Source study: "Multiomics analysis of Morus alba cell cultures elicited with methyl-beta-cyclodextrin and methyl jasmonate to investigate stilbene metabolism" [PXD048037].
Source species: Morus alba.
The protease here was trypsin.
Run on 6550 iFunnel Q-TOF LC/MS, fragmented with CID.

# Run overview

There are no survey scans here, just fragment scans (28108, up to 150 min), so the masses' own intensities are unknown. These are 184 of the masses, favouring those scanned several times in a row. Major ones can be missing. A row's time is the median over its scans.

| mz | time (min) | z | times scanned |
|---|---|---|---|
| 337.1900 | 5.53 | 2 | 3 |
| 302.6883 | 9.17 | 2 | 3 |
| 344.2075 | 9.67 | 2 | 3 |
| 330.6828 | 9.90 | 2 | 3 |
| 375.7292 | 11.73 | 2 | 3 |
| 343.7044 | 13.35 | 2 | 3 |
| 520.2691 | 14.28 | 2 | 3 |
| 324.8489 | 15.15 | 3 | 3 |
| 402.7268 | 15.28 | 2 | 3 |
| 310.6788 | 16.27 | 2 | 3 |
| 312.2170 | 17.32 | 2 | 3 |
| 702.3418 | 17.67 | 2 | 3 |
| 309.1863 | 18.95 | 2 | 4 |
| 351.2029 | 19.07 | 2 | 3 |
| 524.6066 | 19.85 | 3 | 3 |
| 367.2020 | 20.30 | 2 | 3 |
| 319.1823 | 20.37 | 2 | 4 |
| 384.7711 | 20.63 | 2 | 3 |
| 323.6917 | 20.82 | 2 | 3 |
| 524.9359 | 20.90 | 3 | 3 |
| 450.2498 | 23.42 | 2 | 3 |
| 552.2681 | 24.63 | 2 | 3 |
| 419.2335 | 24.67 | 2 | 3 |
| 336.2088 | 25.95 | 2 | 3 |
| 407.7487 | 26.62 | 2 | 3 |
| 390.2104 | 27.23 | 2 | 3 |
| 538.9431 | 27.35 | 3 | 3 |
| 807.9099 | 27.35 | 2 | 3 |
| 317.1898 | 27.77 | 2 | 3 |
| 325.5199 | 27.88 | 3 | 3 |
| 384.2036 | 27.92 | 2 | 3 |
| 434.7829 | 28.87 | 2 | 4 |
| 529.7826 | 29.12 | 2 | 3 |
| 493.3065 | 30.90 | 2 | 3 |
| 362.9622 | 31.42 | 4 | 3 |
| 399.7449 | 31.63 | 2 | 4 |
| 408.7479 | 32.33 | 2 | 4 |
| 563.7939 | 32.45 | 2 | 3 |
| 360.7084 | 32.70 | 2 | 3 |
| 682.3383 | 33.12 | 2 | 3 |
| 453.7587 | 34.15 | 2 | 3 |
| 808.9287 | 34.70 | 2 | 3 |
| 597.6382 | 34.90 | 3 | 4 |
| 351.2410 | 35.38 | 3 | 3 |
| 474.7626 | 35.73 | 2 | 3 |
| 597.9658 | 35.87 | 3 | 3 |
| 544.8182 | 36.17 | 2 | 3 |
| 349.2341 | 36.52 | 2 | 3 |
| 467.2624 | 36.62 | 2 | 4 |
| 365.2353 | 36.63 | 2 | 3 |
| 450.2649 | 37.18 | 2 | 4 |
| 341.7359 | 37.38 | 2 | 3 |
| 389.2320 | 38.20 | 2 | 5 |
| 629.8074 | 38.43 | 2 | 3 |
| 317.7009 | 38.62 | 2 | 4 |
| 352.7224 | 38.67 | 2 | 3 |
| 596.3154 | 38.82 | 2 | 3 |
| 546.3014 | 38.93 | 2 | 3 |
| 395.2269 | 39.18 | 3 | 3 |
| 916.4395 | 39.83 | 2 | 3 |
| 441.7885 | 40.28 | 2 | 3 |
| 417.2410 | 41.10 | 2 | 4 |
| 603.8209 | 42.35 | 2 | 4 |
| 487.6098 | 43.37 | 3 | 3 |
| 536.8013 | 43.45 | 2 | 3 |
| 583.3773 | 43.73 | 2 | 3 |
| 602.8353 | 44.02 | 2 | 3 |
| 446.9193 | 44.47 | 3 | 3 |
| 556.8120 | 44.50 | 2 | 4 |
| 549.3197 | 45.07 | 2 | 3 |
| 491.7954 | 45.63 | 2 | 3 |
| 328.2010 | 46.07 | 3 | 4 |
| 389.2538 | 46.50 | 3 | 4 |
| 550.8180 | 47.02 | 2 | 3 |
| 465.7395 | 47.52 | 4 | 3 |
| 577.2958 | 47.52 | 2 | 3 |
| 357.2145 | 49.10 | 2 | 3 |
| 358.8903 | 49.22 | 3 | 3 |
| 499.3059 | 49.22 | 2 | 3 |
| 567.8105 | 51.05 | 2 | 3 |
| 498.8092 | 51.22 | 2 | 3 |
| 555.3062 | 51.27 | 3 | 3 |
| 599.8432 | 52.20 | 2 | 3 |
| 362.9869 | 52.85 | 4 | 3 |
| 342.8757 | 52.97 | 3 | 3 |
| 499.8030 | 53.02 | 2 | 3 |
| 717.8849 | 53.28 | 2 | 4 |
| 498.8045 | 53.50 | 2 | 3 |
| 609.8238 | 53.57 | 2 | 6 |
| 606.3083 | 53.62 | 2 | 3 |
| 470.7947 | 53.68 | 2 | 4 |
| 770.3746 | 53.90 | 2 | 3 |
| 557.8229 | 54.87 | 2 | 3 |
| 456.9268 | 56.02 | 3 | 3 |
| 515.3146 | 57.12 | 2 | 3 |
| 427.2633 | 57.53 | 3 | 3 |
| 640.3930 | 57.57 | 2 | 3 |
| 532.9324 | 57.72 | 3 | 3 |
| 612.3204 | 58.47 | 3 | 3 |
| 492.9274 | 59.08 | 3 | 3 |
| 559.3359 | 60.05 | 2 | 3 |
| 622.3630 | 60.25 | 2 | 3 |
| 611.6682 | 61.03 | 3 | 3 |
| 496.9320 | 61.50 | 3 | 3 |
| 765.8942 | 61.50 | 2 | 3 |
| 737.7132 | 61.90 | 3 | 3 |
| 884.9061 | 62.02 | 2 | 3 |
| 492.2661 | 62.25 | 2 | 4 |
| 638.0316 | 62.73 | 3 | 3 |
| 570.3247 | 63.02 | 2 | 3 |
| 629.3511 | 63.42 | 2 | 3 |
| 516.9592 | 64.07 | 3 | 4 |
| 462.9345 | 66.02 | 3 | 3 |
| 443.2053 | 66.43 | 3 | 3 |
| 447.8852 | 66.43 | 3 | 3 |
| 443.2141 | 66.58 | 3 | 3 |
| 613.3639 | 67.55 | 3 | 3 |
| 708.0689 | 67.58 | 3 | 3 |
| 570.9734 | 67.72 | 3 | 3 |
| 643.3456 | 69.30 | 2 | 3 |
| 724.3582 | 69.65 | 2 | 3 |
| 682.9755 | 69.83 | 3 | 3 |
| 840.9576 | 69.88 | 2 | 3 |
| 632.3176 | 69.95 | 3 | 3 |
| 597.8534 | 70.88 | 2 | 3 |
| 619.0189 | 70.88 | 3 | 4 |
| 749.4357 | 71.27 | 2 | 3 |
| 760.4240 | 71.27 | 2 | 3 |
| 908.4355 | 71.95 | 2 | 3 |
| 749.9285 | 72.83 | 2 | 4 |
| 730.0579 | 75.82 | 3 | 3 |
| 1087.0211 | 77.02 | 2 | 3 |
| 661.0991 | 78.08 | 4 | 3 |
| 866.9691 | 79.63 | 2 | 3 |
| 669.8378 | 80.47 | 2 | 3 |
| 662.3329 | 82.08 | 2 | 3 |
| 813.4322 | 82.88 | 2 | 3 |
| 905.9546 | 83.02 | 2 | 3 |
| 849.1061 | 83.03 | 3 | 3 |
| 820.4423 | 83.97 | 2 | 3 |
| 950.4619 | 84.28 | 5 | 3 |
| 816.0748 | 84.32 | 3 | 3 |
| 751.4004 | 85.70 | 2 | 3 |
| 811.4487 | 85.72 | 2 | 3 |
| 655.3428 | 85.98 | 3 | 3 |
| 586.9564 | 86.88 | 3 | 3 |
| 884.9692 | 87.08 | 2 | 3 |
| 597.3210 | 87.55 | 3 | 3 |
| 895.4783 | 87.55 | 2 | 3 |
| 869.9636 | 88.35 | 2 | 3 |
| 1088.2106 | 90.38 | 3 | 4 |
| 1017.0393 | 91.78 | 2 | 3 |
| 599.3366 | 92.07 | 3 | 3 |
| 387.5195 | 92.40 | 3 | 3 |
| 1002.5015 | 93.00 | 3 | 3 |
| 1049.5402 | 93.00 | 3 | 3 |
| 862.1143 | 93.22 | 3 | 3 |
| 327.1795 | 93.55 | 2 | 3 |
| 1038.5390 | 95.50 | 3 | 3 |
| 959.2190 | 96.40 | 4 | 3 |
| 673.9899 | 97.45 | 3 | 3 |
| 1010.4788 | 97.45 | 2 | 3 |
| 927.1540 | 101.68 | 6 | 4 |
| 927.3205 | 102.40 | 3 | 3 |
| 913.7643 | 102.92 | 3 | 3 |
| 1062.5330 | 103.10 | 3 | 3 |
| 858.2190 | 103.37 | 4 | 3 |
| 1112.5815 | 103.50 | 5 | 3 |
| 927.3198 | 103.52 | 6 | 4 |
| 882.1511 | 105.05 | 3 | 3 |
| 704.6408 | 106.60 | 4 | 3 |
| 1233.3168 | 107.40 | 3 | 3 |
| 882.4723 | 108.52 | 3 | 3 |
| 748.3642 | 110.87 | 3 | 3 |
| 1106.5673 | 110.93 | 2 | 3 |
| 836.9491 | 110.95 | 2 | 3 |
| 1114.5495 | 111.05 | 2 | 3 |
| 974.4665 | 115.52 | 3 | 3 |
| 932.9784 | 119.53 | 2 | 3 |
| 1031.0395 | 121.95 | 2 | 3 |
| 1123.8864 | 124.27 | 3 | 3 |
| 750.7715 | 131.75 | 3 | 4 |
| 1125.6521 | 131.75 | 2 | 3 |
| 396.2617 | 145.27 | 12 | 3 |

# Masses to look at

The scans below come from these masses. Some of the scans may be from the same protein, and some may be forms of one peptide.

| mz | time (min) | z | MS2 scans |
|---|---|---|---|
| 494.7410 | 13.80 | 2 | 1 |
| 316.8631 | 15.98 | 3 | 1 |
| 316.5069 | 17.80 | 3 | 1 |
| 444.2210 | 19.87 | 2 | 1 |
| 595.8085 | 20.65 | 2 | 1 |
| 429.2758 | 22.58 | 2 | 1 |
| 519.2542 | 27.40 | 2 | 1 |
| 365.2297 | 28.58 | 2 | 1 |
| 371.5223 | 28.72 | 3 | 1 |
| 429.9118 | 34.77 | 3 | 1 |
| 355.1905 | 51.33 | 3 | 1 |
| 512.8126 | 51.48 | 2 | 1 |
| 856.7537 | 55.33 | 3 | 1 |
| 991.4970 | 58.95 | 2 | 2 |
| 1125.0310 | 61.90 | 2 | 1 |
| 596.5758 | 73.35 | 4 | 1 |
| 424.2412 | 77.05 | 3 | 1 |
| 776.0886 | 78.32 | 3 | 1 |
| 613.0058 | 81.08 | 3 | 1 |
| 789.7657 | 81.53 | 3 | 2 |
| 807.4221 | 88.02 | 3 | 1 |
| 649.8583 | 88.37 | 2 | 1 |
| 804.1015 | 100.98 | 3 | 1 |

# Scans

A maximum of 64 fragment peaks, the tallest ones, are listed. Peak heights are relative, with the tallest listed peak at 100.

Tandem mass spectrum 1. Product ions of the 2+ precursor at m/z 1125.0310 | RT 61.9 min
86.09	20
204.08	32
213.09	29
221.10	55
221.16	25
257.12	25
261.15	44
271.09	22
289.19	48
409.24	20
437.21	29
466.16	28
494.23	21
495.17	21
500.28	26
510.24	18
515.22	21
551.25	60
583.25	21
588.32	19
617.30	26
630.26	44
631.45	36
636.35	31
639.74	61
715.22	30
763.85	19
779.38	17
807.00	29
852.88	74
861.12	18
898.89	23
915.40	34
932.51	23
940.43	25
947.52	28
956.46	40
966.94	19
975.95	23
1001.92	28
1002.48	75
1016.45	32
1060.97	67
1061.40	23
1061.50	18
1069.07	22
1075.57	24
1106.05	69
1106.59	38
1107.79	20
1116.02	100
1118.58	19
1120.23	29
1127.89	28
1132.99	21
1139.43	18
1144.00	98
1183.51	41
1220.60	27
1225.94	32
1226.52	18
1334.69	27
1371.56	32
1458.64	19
Rank 1: LGEHNIDVLEGNEQFINAAK and a calcium ion in place of two protons (+37.947 Da), position not fixed by the fragments (prob. 25%)
Annotated peaks: 86.09 immonium L/I | 289.19 y3 | 437.21 b4 | 551.25 b5 | 915.40 b16-NH3^2 | 966.94 y17-NH3^2 | 1016.45 b18^2 | 1116.02 prec-H2O^2 | 1220.60 y11 | 1458.64 b13

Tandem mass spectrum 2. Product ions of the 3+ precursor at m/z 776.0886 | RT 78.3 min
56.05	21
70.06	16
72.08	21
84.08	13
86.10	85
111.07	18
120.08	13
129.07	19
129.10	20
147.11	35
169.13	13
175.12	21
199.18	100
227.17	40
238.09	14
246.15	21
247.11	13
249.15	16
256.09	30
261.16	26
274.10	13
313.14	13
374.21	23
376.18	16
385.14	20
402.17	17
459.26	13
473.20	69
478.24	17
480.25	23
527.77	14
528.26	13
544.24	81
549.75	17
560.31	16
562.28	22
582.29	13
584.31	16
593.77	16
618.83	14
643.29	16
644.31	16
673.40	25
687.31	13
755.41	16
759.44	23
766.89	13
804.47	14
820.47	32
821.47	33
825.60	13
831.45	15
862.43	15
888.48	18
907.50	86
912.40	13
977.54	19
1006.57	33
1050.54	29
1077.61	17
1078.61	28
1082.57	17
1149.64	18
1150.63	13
Rank 1: LIM(ox)GSVSNHVISLAECPVTIVK (prob. 60%)
Annotated peaks: 70.06 immonium P | 72.08 immonium V | 86.10 immonium L/I | 129.10 y1-H2O | 147.11 y1 | 199.18 a2 | 227.17 b2 | 374.21 b3 | 478.24 b9^2 | 527.77 b10^2 | 584.31 b11^2 | 759.44 y7 | 888.48 y8 | 1050.54 y20^2

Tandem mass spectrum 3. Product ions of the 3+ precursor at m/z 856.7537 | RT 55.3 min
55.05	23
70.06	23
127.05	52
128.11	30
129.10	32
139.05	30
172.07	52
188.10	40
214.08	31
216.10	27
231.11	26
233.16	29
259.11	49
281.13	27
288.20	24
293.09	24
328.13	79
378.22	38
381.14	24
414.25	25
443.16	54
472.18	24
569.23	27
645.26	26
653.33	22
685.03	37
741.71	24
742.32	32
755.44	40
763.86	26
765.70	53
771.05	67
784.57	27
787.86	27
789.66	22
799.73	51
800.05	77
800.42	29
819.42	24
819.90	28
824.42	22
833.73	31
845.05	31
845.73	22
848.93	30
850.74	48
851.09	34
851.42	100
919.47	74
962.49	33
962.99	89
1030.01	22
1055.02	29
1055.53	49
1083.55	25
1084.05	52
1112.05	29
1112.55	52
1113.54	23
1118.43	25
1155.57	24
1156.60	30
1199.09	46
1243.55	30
Rank 1: GNSSGGGQSSLGYLFGSGEAPKPATNK (prob. 90%)
Annotated peaks: 70.06 immonium P | 172.07 b2 | 231.11 a3 | 259.11 b3 | 328.13 b4-H2O | 378.22 y7^2 | 443.16 b6-NH3 | 645.26 b8 | 755.44 y7 | 799.73 y25^3 | 850.74 prec-H2O^3 | 851.09 prec-NH3^3 | 851.42 prec-NH3^3 13C | 962.49 y19^2 | 1055.02 y21^2 | 1055.53 y21^2 13C | 1083.55 y22^2 | 1084.05 y22^2 13C | 1112.05 y23^2 | 1112.55 y23^2 13C | 1155.57 y24^2 | 1156.60 y12 | 1199.09 y25^2

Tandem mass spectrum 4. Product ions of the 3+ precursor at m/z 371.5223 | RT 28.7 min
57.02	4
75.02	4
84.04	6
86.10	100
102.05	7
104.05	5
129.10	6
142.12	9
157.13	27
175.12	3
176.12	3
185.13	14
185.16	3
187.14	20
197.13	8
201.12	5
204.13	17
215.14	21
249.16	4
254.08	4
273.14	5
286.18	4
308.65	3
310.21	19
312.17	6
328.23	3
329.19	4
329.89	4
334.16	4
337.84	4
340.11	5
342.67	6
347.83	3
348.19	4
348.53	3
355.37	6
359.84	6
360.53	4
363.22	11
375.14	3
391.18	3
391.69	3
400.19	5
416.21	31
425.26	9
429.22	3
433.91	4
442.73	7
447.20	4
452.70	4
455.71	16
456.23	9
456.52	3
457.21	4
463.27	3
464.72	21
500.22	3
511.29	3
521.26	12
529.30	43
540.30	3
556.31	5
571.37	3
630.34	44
Rank 1: ALENEMLHR (prob. 99%)
Annotated peaks: 84.04 immonium E-H2O | 86.10 immonium L/I | 102.05 immonium E | 104.05 immonium M | 157.13 a2 | 175.12 y1 | 185.13 b2 | 312.17 y2 | 334.16 y5-H2O^2 | 391.69 y6-NH3^2 | 400.19 y6^2 | 425.26 y3 | 455.71 y7-H2O^2 | 464.72 y7^2 | 521.26 y8^2 | 556.31 y4

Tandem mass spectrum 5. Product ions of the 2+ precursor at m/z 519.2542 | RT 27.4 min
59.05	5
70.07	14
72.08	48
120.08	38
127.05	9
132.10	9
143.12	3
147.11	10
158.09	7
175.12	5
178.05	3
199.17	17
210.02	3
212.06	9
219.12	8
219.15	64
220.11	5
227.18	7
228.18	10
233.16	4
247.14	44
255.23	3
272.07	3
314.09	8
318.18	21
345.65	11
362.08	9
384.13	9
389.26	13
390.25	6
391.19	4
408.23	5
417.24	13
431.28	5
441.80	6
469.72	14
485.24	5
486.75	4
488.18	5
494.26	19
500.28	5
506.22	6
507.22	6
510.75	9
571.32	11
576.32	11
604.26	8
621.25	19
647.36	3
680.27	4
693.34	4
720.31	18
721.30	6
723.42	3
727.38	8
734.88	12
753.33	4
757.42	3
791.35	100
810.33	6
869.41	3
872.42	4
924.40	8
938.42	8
Rank 1: VFAVDDSER (prob. 90%)
Annotated peaks: 72.08 immonium V | 120.08 immonium F | 158.09 y1-NH3 | 175.12 y1 | 219.15 a2 | 247.14 b2 | 318.18 b3 | 391.19 y3 | 417.24 b4 | 469.72 y8^2 | 506.22 y4 | 621.25 y5 | 720.31 y6 | 791.35 y7 | 938.42 y8

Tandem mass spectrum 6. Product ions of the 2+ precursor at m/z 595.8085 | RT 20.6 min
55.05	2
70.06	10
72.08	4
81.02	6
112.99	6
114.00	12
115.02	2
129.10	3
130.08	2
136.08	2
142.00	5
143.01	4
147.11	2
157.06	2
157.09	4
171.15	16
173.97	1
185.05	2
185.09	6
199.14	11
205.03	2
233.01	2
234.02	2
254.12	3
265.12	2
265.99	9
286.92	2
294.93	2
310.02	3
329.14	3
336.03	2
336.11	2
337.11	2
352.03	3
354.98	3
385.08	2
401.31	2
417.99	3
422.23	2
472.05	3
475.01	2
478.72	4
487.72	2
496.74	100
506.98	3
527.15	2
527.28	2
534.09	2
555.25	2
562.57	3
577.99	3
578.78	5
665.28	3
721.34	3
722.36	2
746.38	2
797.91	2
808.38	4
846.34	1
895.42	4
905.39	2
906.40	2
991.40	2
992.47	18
Rank 1: VVPSSGPEQYK (prob. 99%)
Annotated peaks: 70.06 immonium P | 72.08 immonium V | 136.08 immonium Y | 171.15 a2 | 185.09 PS internal | 199.14 b2 | 487.72 y9-H2O^2 | 496.74 y9^2 | 527.28 b6 | 721.34 y6 | 808.38 y7 | 895.42 y8 | 992.47 y9

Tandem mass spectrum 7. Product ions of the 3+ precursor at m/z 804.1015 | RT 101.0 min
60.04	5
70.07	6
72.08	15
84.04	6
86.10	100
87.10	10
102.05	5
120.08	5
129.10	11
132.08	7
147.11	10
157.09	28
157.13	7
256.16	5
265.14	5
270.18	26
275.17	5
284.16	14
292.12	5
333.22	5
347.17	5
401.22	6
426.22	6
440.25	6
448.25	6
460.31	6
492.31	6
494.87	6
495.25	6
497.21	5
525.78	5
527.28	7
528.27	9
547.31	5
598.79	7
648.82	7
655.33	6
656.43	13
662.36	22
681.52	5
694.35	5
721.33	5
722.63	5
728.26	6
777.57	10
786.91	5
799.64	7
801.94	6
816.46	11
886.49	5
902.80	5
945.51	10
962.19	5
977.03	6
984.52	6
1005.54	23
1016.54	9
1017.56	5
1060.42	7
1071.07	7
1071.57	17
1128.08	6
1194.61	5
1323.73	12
Rank 1: (carb)-LIMGSVSNHVISLAEC(cam)PVTIVK (prob. 85%)
Annotated peaks: 70.07 immonium P | 72.08 immonium V | 84.04 immonium E-H2O | 86.10 immonium L/I | 102.05 immonium E | 129.10 a1 | 147.11 y1 | 157.09 b1 | 270.18 b2 | 401.22 b3 | 460.31 y4 | 656.43 y6 | 816.46 y7 | 945.51 y8 | 977.03 y18^2 | 1005.54 y19^2 | 1016.54 y9 | 1071.07 y20^2 | 1194.61 b11

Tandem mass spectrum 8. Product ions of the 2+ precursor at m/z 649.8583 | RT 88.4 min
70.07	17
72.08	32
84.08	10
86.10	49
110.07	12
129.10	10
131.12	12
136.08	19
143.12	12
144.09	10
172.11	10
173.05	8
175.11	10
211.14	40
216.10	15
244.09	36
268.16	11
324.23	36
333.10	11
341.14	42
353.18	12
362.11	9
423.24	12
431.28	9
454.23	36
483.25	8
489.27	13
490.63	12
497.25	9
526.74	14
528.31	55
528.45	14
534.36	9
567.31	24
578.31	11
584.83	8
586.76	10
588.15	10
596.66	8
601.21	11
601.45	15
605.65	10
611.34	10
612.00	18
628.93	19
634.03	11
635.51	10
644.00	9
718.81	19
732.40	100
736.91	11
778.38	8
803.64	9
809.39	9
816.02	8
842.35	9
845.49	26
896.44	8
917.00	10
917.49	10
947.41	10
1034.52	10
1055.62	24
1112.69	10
Rank 1: (fo)-SGAPLIPLAEFR (prob. 30%)
Annotated peaks: 70.07 immonium P | 86.10 immonium L/I | 216.10 a3 | 244.09 b3 | 324.23 PLI internal | 341.14 b4 | 454.23 b5 | 528.31 y9^2 | 567.31 b6 | 732.40 y6 | 845.49 y7 | 1055.62 y9

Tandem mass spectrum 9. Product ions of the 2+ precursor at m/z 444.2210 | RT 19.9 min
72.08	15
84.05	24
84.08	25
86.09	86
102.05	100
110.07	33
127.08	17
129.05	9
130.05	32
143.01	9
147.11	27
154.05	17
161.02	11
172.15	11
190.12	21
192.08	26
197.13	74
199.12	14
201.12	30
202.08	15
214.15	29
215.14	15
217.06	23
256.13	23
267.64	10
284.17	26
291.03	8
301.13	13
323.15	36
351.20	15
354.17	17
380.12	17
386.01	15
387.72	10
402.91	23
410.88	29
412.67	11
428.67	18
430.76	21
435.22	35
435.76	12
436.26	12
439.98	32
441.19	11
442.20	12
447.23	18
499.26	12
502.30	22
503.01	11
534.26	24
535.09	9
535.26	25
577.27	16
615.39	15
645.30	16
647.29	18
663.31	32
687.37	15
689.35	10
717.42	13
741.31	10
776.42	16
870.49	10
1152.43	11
Rank 1: (pyro)-QLESYHK (prob. 50%)
Annotated peaks: 84.05 a1 | 86.09 immonium L/I | 102.05 immonium E | 110.07 immonium H | 147.11 y1 | 197.13 a2 | 267.64 y4^2 | 284.17 y2 | 323.15 y5-H2O^2 | 441.19 b4 | 447.23 y3 | 534.26 y4 | 645.30 y5-H2O | 663.31 y5 | 741.31 b6

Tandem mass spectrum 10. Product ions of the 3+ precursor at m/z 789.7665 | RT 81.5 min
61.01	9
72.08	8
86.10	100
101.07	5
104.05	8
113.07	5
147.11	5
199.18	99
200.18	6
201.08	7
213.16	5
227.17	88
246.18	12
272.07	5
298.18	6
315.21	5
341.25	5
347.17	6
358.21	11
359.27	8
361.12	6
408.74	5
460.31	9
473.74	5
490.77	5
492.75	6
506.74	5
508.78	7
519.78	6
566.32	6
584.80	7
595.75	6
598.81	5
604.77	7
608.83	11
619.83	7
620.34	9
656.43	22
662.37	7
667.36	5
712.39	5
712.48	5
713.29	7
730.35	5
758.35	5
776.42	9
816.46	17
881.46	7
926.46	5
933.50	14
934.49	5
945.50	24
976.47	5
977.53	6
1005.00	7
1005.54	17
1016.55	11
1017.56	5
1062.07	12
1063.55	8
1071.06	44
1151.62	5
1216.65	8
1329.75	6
Relative to scan 7, this peptide measures about 43.01 Da lighter. Shared peaks include scan 7's y1, y4, y6, y7, y8, y9, y19^2 and y20^2. Moved by the same mass: scan 7's b2 to 227.17, b3 to 358.21, b11 to 1151.62.
Rank 1: LIMGSVSNHVISLAEC(cam)PVTIVK (prob. 99%)
Annotated peaks: 72.08 immonium V | 86.10 immonium L/I | 104.05 immonium M | 147.11 y1 | 199.18 a2 | 200.18 a2 13C | 227.17 b2 | 246.18 y2 | 298.18 PVT internal | 341.25 y3-H2O | 358.21 b3 | 361.12 AEC(cam) internal | 408.74 y7^2 | 460.31 y4 | 508.78 y9^2 | 519.78 b10^2 | 608.83 y11^2 | 619.83 b12^2 | 620.34 b12^2 13C | 656.43 y6 | 667.36 b13-H2O^2 | 776.42 b15^2 | 816.46 y7 | 933.50 y17^2 | 945.50 y8 | 1005.00 b19^2 | 1005.54 y19^2 | 1016.55 y9 | 1071.06 y20^2 | 1151.62 b11 | 1216.65 y11 | 1329.75 y12

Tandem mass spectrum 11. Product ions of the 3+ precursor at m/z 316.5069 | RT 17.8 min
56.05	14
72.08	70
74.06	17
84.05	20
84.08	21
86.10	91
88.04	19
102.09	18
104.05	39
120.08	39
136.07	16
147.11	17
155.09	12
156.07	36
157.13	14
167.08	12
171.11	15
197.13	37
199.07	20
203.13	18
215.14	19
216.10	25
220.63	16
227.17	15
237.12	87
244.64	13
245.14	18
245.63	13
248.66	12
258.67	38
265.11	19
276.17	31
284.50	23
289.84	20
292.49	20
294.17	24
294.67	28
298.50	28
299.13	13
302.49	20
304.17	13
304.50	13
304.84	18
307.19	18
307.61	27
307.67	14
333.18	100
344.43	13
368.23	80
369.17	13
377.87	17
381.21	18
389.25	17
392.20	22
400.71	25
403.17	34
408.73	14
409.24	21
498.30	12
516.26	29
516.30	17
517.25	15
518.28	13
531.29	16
Rank 1: MRDLVGEK (prob. 80%)
Annotated peaks: 72.08 immonium V | 74.06 y1^2 | 86.10 immonium L/I | 104.05 immonium M | 333.18 y3 | 392.20 b7-H2O^2 | 403.17 b3 | 408.73 y7^2 | 516.26 b4

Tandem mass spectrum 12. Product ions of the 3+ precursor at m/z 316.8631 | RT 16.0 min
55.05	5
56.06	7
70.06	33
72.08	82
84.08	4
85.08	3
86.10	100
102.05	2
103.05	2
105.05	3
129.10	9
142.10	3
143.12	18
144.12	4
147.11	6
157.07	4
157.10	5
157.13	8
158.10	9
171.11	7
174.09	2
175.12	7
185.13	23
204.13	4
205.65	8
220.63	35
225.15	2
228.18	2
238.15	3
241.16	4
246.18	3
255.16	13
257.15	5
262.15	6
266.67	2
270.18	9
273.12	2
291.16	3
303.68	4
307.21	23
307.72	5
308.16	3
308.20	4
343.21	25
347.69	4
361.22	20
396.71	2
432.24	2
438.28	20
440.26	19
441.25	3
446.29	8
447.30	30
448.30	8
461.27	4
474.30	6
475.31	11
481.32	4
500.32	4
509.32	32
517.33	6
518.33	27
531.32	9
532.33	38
Rank 1: ARPLAPPAR (prob. 98%)
Annotated peaks: 70.06 immonium P | 86.10 immonium L/I | 175.12 y1 | 220.63 y4^2 | 255.16 b5^2 | 303.68 b6^2 | 343.21 y3 | 361.22 y7^2 | 438.28 b4 | 440.26 y4 | 481.32 a5 | 509.32 b5

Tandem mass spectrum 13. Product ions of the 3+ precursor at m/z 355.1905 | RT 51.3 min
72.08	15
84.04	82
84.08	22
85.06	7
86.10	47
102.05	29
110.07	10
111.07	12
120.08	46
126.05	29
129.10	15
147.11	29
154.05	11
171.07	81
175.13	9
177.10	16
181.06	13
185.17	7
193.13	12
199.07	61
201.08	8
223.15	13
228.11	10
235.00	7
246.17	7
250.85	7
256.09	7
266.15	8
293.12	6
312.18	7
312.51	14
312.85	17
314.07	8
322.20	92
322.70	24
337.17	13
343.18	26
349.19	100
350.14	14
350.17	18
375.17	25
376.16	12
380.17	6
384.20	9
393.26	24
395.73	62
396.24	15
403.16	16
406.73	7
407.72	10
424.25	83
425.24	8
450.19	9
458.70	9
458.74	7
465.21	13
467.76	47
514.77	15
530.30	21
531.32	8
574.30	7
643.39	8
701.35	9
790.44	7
Rank 1: ESGFLHFVK (prob. 99%)
Annotated peaks: 72.08 immonium V | 84.04 immonium E-H2O | 86.10 immonium L/I | 102.05 a1 | 110.07 immonium H | 120.08 immonium F | 129.10 y1-H2O | 147.11 y1 | 199.07 b2-H2O | 312.18 y8^3 | 322.20 y5^2 | 349.19 prec-H2O^3 | 384.20 HFV internal | 393.26 y3 | 395.73 y6^2 | 403.16 b4-H2O | 424.25 y7^2 | 467.76 y8^2 | 643.39 y5

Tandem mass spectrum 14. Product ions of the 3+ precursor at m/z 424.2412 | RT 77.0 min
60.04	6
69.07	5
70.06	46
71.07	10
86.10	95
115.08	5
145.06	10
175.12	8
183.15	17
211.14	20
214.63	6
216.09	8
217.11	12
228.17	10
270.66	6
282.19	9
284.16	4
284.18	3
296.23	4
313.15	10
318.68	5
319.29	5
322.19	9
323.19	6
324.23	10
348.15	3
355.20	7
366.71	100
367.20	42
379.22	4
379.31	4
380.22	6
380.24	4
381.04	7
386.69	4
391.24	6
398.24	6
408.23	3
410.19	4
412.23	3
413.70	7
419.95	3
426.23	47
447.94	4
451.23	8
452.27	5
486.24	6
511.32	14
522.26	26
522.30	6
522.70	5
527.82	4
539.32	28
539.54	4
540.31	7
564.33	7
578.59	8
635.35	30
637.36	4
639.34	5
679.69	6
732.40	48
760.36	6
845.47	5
Rank 1: SGAPLIPLAEFR (prob. 90%)
Annotated peaks: 70.06 immonium P | 86.10 immonium L/I | 145.06 b2 | 175.12 y1 | 183.15 PL-CO internal | 211.14 PL internal | 216.09 b3 | 313.15 b4 | 324.23 PLI internal | 348.15 AEF internal | 366.71 y6^2 | 408.23 b5-H2O | 426.23 b5 | 451.23 y3 | 511.32 a6 | 522.26 y4 | 539.32 b6 | 635.35 y5 | 732.40 y6 | 845.47 y7

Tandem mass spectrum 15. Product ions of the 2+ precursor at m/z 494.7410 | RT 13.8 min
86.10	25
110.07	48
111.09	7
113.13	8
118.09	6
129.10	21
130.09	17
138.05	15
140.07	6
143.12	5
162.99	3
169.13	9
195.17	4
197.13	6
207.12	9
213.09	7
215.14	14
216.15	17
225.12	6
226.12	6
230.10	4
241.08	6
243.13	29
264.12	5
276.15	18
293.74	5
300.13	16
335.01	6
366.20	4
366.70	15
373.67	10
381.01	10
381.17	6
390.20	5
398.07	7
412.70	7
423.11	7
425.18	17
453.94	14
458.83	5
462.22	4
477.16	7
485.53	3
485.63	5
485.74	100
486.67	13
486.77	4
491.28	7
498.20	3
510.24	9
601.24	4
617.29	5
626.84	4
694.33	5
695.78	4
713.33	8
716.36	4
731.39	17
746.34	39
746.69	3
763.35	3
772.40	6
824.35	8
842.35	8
Rank 1: EIFHGEEK (prob. 90%)
Annotated peaks: 86.10 immonium L/I | 110.07 immonium H | 129.10 y1-H2O | 130.09 y1-NH3 | 215.14 a2 | 225.12 b2-H2O | 243.13 b2 | 276.15 y2 | 300.13 y5^2 | 373.67 y6^2 | 390.20 b3 | 462.22 y4 | 485.74 prec-H2O^2 | 713.33 b6 | 746.34 y6 | 824.35 b7-H2O | 842.35 b7

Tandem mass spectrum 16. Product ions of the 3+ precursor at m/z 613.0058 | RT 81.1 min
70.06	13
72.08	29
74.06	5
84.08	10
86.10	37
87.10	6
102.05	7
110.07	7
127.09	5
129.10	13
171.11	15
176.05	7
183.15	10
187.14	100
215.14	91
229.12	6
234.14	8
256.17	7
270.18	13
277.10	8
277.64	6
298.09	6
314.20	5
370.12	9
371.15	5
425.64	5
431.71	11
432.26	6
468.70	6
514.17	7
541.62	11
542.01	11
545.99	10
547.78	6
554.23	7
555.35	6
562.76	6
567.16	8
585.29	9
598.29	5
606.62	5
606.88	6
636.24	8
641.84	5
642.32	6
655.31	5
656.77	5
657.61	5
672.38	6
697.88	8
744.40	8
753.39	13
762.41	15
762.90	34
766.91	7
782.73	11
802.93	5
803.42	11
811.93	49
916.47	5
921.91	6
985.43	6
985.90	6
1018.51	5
Rank 1: none found

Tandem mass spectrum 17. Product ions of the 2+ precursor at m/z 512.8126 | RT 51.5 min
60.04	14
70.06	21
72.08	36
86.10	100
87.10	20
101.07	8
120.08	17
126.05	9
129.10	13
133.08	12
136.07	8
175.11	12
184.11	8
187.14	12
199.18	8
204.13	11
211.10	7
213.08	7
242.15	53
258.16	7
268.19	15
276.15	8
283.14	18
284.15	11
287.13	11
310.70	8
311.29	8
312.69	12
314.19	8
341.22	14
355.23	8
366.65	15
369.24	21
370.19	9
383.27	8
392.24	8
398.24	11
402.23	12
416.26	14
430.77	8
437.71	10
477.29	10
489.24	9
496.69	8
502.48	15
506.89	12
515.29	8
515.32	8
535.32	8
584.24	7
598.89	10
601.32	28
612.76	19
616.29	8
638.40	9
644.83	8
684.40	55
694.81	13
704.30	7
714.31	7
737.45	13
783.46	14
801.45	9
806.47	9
Rank 1: AGIVGLPNVGK (prob. 50%)
Annotated peaks: 70.06 immonium P | 72.08 immonium V | 86.10 immonium L/I | 101.07 a2 | 129.10 y1-H2O | 204.13 y2 | 242.15 b3 | 314.19 y6^2 | 341.22 b4 | 392.24 y8^2 | 398.24 b5 | 477.29 y10^2 | 684.40 y7 | 783.46 y8

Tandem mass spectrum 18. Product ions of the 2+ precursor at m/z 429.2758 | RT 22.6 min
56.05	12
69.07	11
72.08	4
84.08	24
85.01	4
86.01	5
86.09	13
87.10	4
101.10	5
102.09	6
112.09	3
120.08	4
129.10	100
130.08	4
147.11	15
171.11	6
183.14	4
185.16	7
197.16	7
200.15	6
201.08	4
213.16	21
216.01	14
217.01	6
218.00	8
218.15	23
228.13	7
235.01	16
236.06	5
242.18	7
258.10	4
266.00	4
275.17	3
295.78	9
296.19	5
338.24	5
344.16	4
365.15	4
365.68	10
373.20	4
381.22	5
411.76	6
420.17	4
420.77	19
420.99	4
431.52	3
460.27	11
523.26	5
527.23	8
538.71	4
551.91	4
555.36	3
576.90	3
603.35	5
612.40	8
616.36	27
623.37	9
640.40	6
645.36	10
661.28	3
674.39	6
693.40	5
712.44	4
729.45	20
Rank 1: KIGVLEAK (prob. 95%)
Annotated peaks: 84.08 immonium K-NH3 | 86.09 immonium L/I | 129.10 y1-H2O | 130.08 y1-NH3 | 147.11 y1 | 218.15 y2 | 242.18 b2 | 420.77 prec-NH3^2 | 460.27 y4 | 612.40 a6 | 616.36 y6 | 623.37 b6-NH3 | 640.40 b6 | 729.45 y7

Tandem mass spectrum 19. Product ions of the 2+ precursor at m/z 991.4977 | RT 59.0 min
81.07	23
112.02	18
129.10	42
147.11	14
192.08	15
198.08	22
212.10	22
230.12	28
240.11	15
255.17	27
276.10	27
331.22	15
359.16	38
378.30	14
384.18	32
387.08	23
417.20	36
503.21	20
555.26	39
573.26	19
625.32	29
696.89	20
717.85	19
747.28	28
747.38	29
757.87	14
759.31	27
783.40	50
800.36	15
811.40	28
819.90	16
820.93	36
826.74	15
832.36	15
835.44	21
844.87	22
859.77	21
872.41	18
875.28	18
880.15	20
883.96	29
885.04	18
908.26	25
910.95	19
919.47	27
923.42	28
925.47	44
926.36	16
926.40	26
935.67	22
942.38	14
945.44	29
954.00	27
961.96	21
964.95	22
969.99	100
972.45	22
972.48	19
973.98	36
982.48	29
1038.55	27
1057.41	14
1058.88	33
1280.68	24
Rank 1: (carb)-TAQTQEELLAAHLEQEK (prob. 85%)
Annotated peaks: 129.10 y1-H2O | 147.11 y1 | 555.26 b5-H2O | 573.26 b5 | 783.40 y6 | 811.40 y14-NH3^2 | 883.96 y15^2 | 910.95 y16-NH3^2 | 919.47 y16^2 | 925.47 y8 | 982.48 prec-H2O^2 | 1038.55 y9 | 1280.68 y11

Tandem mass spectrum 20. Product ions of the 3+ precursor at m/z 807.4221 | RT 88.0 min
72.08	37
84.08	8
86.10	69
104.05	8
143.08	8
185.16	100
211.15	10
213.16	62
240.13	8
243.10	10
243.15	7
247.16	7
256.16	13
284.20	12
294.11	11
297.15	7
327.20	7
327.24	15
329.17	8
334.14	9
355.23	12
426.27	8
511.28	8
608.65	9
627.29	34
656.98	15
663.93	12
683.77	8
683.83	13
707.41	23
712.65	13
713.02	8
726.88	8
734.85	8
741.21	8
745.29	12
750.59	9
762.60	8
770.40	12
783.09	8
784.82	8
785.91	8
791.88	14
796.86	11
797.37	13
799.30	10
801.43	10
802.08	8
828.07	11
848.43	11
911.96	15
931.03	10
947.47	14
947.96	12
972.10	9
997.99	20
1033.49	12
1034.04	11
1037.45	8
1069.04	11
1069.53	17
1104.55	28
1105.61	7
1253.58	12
Rank 1: LVAAATAQLNTLPFYHSFWNR (prob. 90%)
Annotated peaks: 72.08 immonium V | 86.10 immonium L/I | 143.08 AA internal | 185.16 a2 | 213.16 b2 | 284.20 b3 | 327.24 a4 | 355.23 b4 | 426.27 b5 | 627.29 y9^2 | 683.83 y10^2 | 713.02 y18^3 | 801.43 prec-H2O^3 | 911.96 y14^2 | 947.47 y15^2 | 997.99 y16^2 | 1069.04 y18^2 | 1069.53 y18^2 13C | 1104.55 y19^2 | 1253.58 y9

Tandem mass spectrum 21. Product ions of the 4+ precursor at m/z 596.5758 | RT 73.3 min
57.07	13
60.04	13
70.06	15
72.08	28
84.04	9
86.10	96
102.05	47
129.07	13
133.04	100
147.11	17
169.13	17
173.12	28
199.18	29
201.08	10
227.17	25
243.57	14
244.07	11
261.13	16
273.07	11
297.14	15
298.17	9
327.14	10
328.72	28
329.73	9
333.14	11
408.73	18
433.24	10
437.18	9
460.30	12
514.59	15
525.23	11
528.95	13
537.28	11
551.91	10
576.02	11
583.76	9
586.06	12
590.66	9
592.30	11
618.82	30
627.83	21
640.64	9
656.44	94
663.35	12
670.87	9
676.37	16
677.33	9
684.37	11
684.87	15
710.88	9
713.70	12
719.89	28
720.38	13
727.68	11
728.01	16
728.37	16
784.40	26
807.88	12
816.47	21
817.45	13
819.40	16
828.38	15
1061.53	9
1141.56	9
Against scan 10, the neutral mass is about 16.00 Da heavier. Shared peaks include that scan's b2, y1, y6, y7 and y7^2. Shifted by that mass, divided by the ion's charge: that scan's b12^2 to 627.83, b15^2 to 784.40.
Rank 1: LIM(ox)GSVSNHVISLAEC(cam)PVTIVK (prob. 90%)
Annotated peaks: 60.04 immonium S | 70.06 immonium P | 72.08 immonium V | 84.04 immonium E-H2O | 86.10 immonium L/I | 102.05 immonium E | 133.04 immonium C(cam) | 147.11 y1 | 199.18 a2 | 201.08 AE internal | 227.17 b2 | 328.72 y6^2 | 408.73 y7^2 | 618.82 b12-H2O^2 | 627.83 b12^2 | 656.44 y6 | 684.37 b13^2 | 710.88 b14-H2O^2 | 719.89 b14^2 | 784.40 b15^2 | 816.47 y7

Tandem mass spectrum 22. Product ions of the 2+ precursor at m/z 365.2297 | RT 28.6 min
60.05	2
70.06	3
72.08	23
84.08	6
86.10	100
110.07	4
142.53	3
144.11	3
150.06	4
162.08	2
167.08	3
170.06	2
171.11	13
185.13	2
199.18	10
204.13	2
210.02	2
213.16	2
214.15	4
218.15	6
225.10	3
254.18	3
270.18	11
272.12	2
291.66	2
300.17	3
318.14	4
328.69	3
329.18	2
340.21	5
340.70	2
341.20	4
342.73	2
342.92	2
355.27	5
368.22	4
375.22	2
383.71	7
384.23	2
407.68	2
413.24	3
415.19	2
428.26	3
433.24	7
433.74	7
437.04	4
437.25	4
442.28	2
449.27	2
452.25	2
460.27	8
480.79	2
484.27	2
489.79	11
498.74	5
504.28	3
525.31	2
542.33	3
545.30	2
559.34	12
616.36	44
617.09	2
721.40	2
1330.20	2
Compared with scan 18, this peptide measures about 128.09 Da lighter. Shared peaks include that scan's y2, y4 and y6.
Rank 1: IGVLEAK (prob. 75%)
Annotated peaks: 72.08 immonium V | 84.08 immonium K-NH3 | 86.10 immonium L/I | 171.11 b2 | 213.16 VL internal | 218.15 y2 | 270.18 b3 | 300.17 y6-NH3^2 | 329.18 y3-H2O | 413.24 VLEA internal | 460.27 y4 | 559.34 y5 | 616.36 y6

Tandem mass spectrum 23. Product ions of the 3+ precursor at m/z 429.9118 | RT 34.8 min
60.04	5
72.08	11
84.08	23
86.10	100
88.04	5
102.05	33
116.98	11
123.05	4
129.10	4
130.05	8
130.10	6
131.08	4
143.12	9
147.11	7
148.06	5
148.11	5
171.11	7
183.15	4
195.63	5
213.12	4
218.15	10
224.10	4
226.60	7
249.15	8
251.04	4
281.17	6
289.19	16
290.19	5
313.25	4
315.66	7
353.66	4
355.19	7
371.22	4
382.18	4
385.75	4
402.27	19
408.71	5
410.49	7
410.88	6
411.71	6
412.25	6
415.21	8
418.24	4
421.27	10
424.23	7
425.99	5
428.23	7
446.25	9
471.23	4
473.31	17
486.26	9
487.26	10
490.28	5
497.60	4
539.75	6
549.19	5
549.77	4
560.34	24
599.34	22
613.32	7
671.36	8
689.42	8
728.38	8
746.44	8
Rank 1: EVKELESAIAAK (prob. 99%)
Annotated peaks: 60.04 immonium S | 72.08 immonium V | 84.08 immonium K-NH3 | 86.10 immonium L/I | 102.05 a1 | 129.10 y1-H2O | 147.11 y1 | 218.15 y2 | 289.19 y3 | 402.27 y4 | 424.23 prec-NH3^3 | 473.31 y5 | 486.26 b4 | 560.34 y6 | 599.34 b5 | 671.36 y7-H2O | 728.38 b6

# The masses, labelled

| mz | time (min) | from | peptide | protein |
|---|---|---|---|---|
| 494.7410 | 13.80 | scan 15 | EIFHGEEK | Peroxisomal and mitochondrial division factor 2 (W9RHF1) |
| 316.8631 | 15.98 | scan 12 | ARPLAPPAR | Heterogeneous nuclear ribonucleoprotein Q (W9QJ30) |
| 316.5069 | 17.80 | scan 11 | MRDLVGEK (uncertain) | Peroxisomal and mitochondrial division factor 2 (W9RHF1), if the peptide is right |
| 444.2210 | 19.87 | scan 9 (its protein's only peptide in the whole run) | (pyro)-QLESYHK (uncertain) | DNA 3'-5' helicase (W9RKW0), if the peptide is right (rests on one peptide) |
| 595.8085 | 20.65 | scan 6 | VVPSSGPEQYK | Acetyltransferase component of pyruvate dehydrogenase complex (W9QG40) |
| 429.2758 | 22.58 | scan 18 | KIGVLEAK | Peroxisomal and mitochondrial division factor 2 (W9RHF1) |
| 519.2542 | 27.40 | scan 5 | VFAVDDSER | Calcium homeostasis endoplasmic reticulum protein (W9SK86) |
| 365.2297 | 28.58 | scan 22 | IGVLEAK (uncertain) | Peroxisomal and mitochondrial division factor 2 (W9RHF1), if the peptide is right |
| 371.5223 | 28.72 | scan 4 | ALENEMLHR | Sucrose synthase (W9S3U8) |
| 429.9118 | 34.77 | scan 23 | EVKELESAIAAK | Peroxisomal and mitochondrial division factor 2 (W9RHF1) |
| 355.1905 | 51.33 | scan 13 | ESGFLHFVK | diaminopimelate epimerase (W9REY5) |
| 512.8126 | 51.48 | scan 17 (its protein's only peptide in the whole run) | AGIVGLPNVGK (only a guess) | Obg-like ATPase 1 (W9SQW2), if the peptide is right (rests on one peptide) |
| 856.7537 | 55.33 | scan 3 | GNSSGGGQSSLGYLFGSGEAPKPATNK | Protein SPIRAL1-like 1 (W9QNX4) |
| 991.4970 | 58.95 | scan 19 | (carb)-TAQTQEELLAAHLEQEK | Nascent polypeptide-associated complex subunit alpha-like protein (W9S3Y1) |
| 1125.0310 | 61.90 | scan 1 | LGEHNIDVLEGNEQFINAAK + a calcium ion in place of two protons (+37.947 Da) (site open) (only a guess) | Trypsin (P00761) of Sus scrofa, a contaminant, if the peptide is right |
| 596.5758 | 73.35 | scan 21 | LIM(ox)GSVSNHVISLAEC(cam)PVTIVK | UspA domain-containing protein (W9RS34) |
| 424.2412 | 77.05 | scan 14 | SGAPLIPLAEFR | UspA domain-containing protein (W9RS34) |
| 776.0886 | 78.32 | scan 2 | LIM(ox)GSVSNHVISLAECPVTIVK (uncertain) | UspA domain-containing protein (W9RS34), if the peptide is right |
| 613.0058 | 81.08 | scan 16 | not assigned | - |
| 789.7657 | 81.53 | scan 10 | LIMGSVSNHVISLAEC(cam)PVTIVK | UspA domain-containing protein (W9RS34) |
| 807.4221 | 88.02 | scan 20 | LVAAATAQLNTLPFYHSFWNR | Putative aminotransferase y4uB (W9RF04) |
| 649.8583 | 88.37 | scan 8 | (fo)-SGAPLIPLAEFR (only a guess) | UspA domain-containing protein (W9RS34), if the peptide is right |
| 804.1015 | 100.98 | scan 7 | (carb)-LIMGSVSNHVISLAEC(cam)PVTIVK | UspA domain-containing protein (W9RS34) |

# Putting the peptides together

- Scans 7, 10, 14 and 21: 2 peptides of UspA domain-containing protein (L484_023651, W9RS34, Morus notabilis). These scans cover residues 56-67 and 136-157 of its 164 residues. Scans 2 and 8 may belong here too.
- Scans 15, 18 and 23: 3 peptides of Peroxisomal and mitochondrial division factor 2 (L484_021397, W9RHF1, Morus notabilis). These scans cover residues 150-157, 189-200 and 256-263 of its 294 residues. Scans 11 and 22 may belong here too.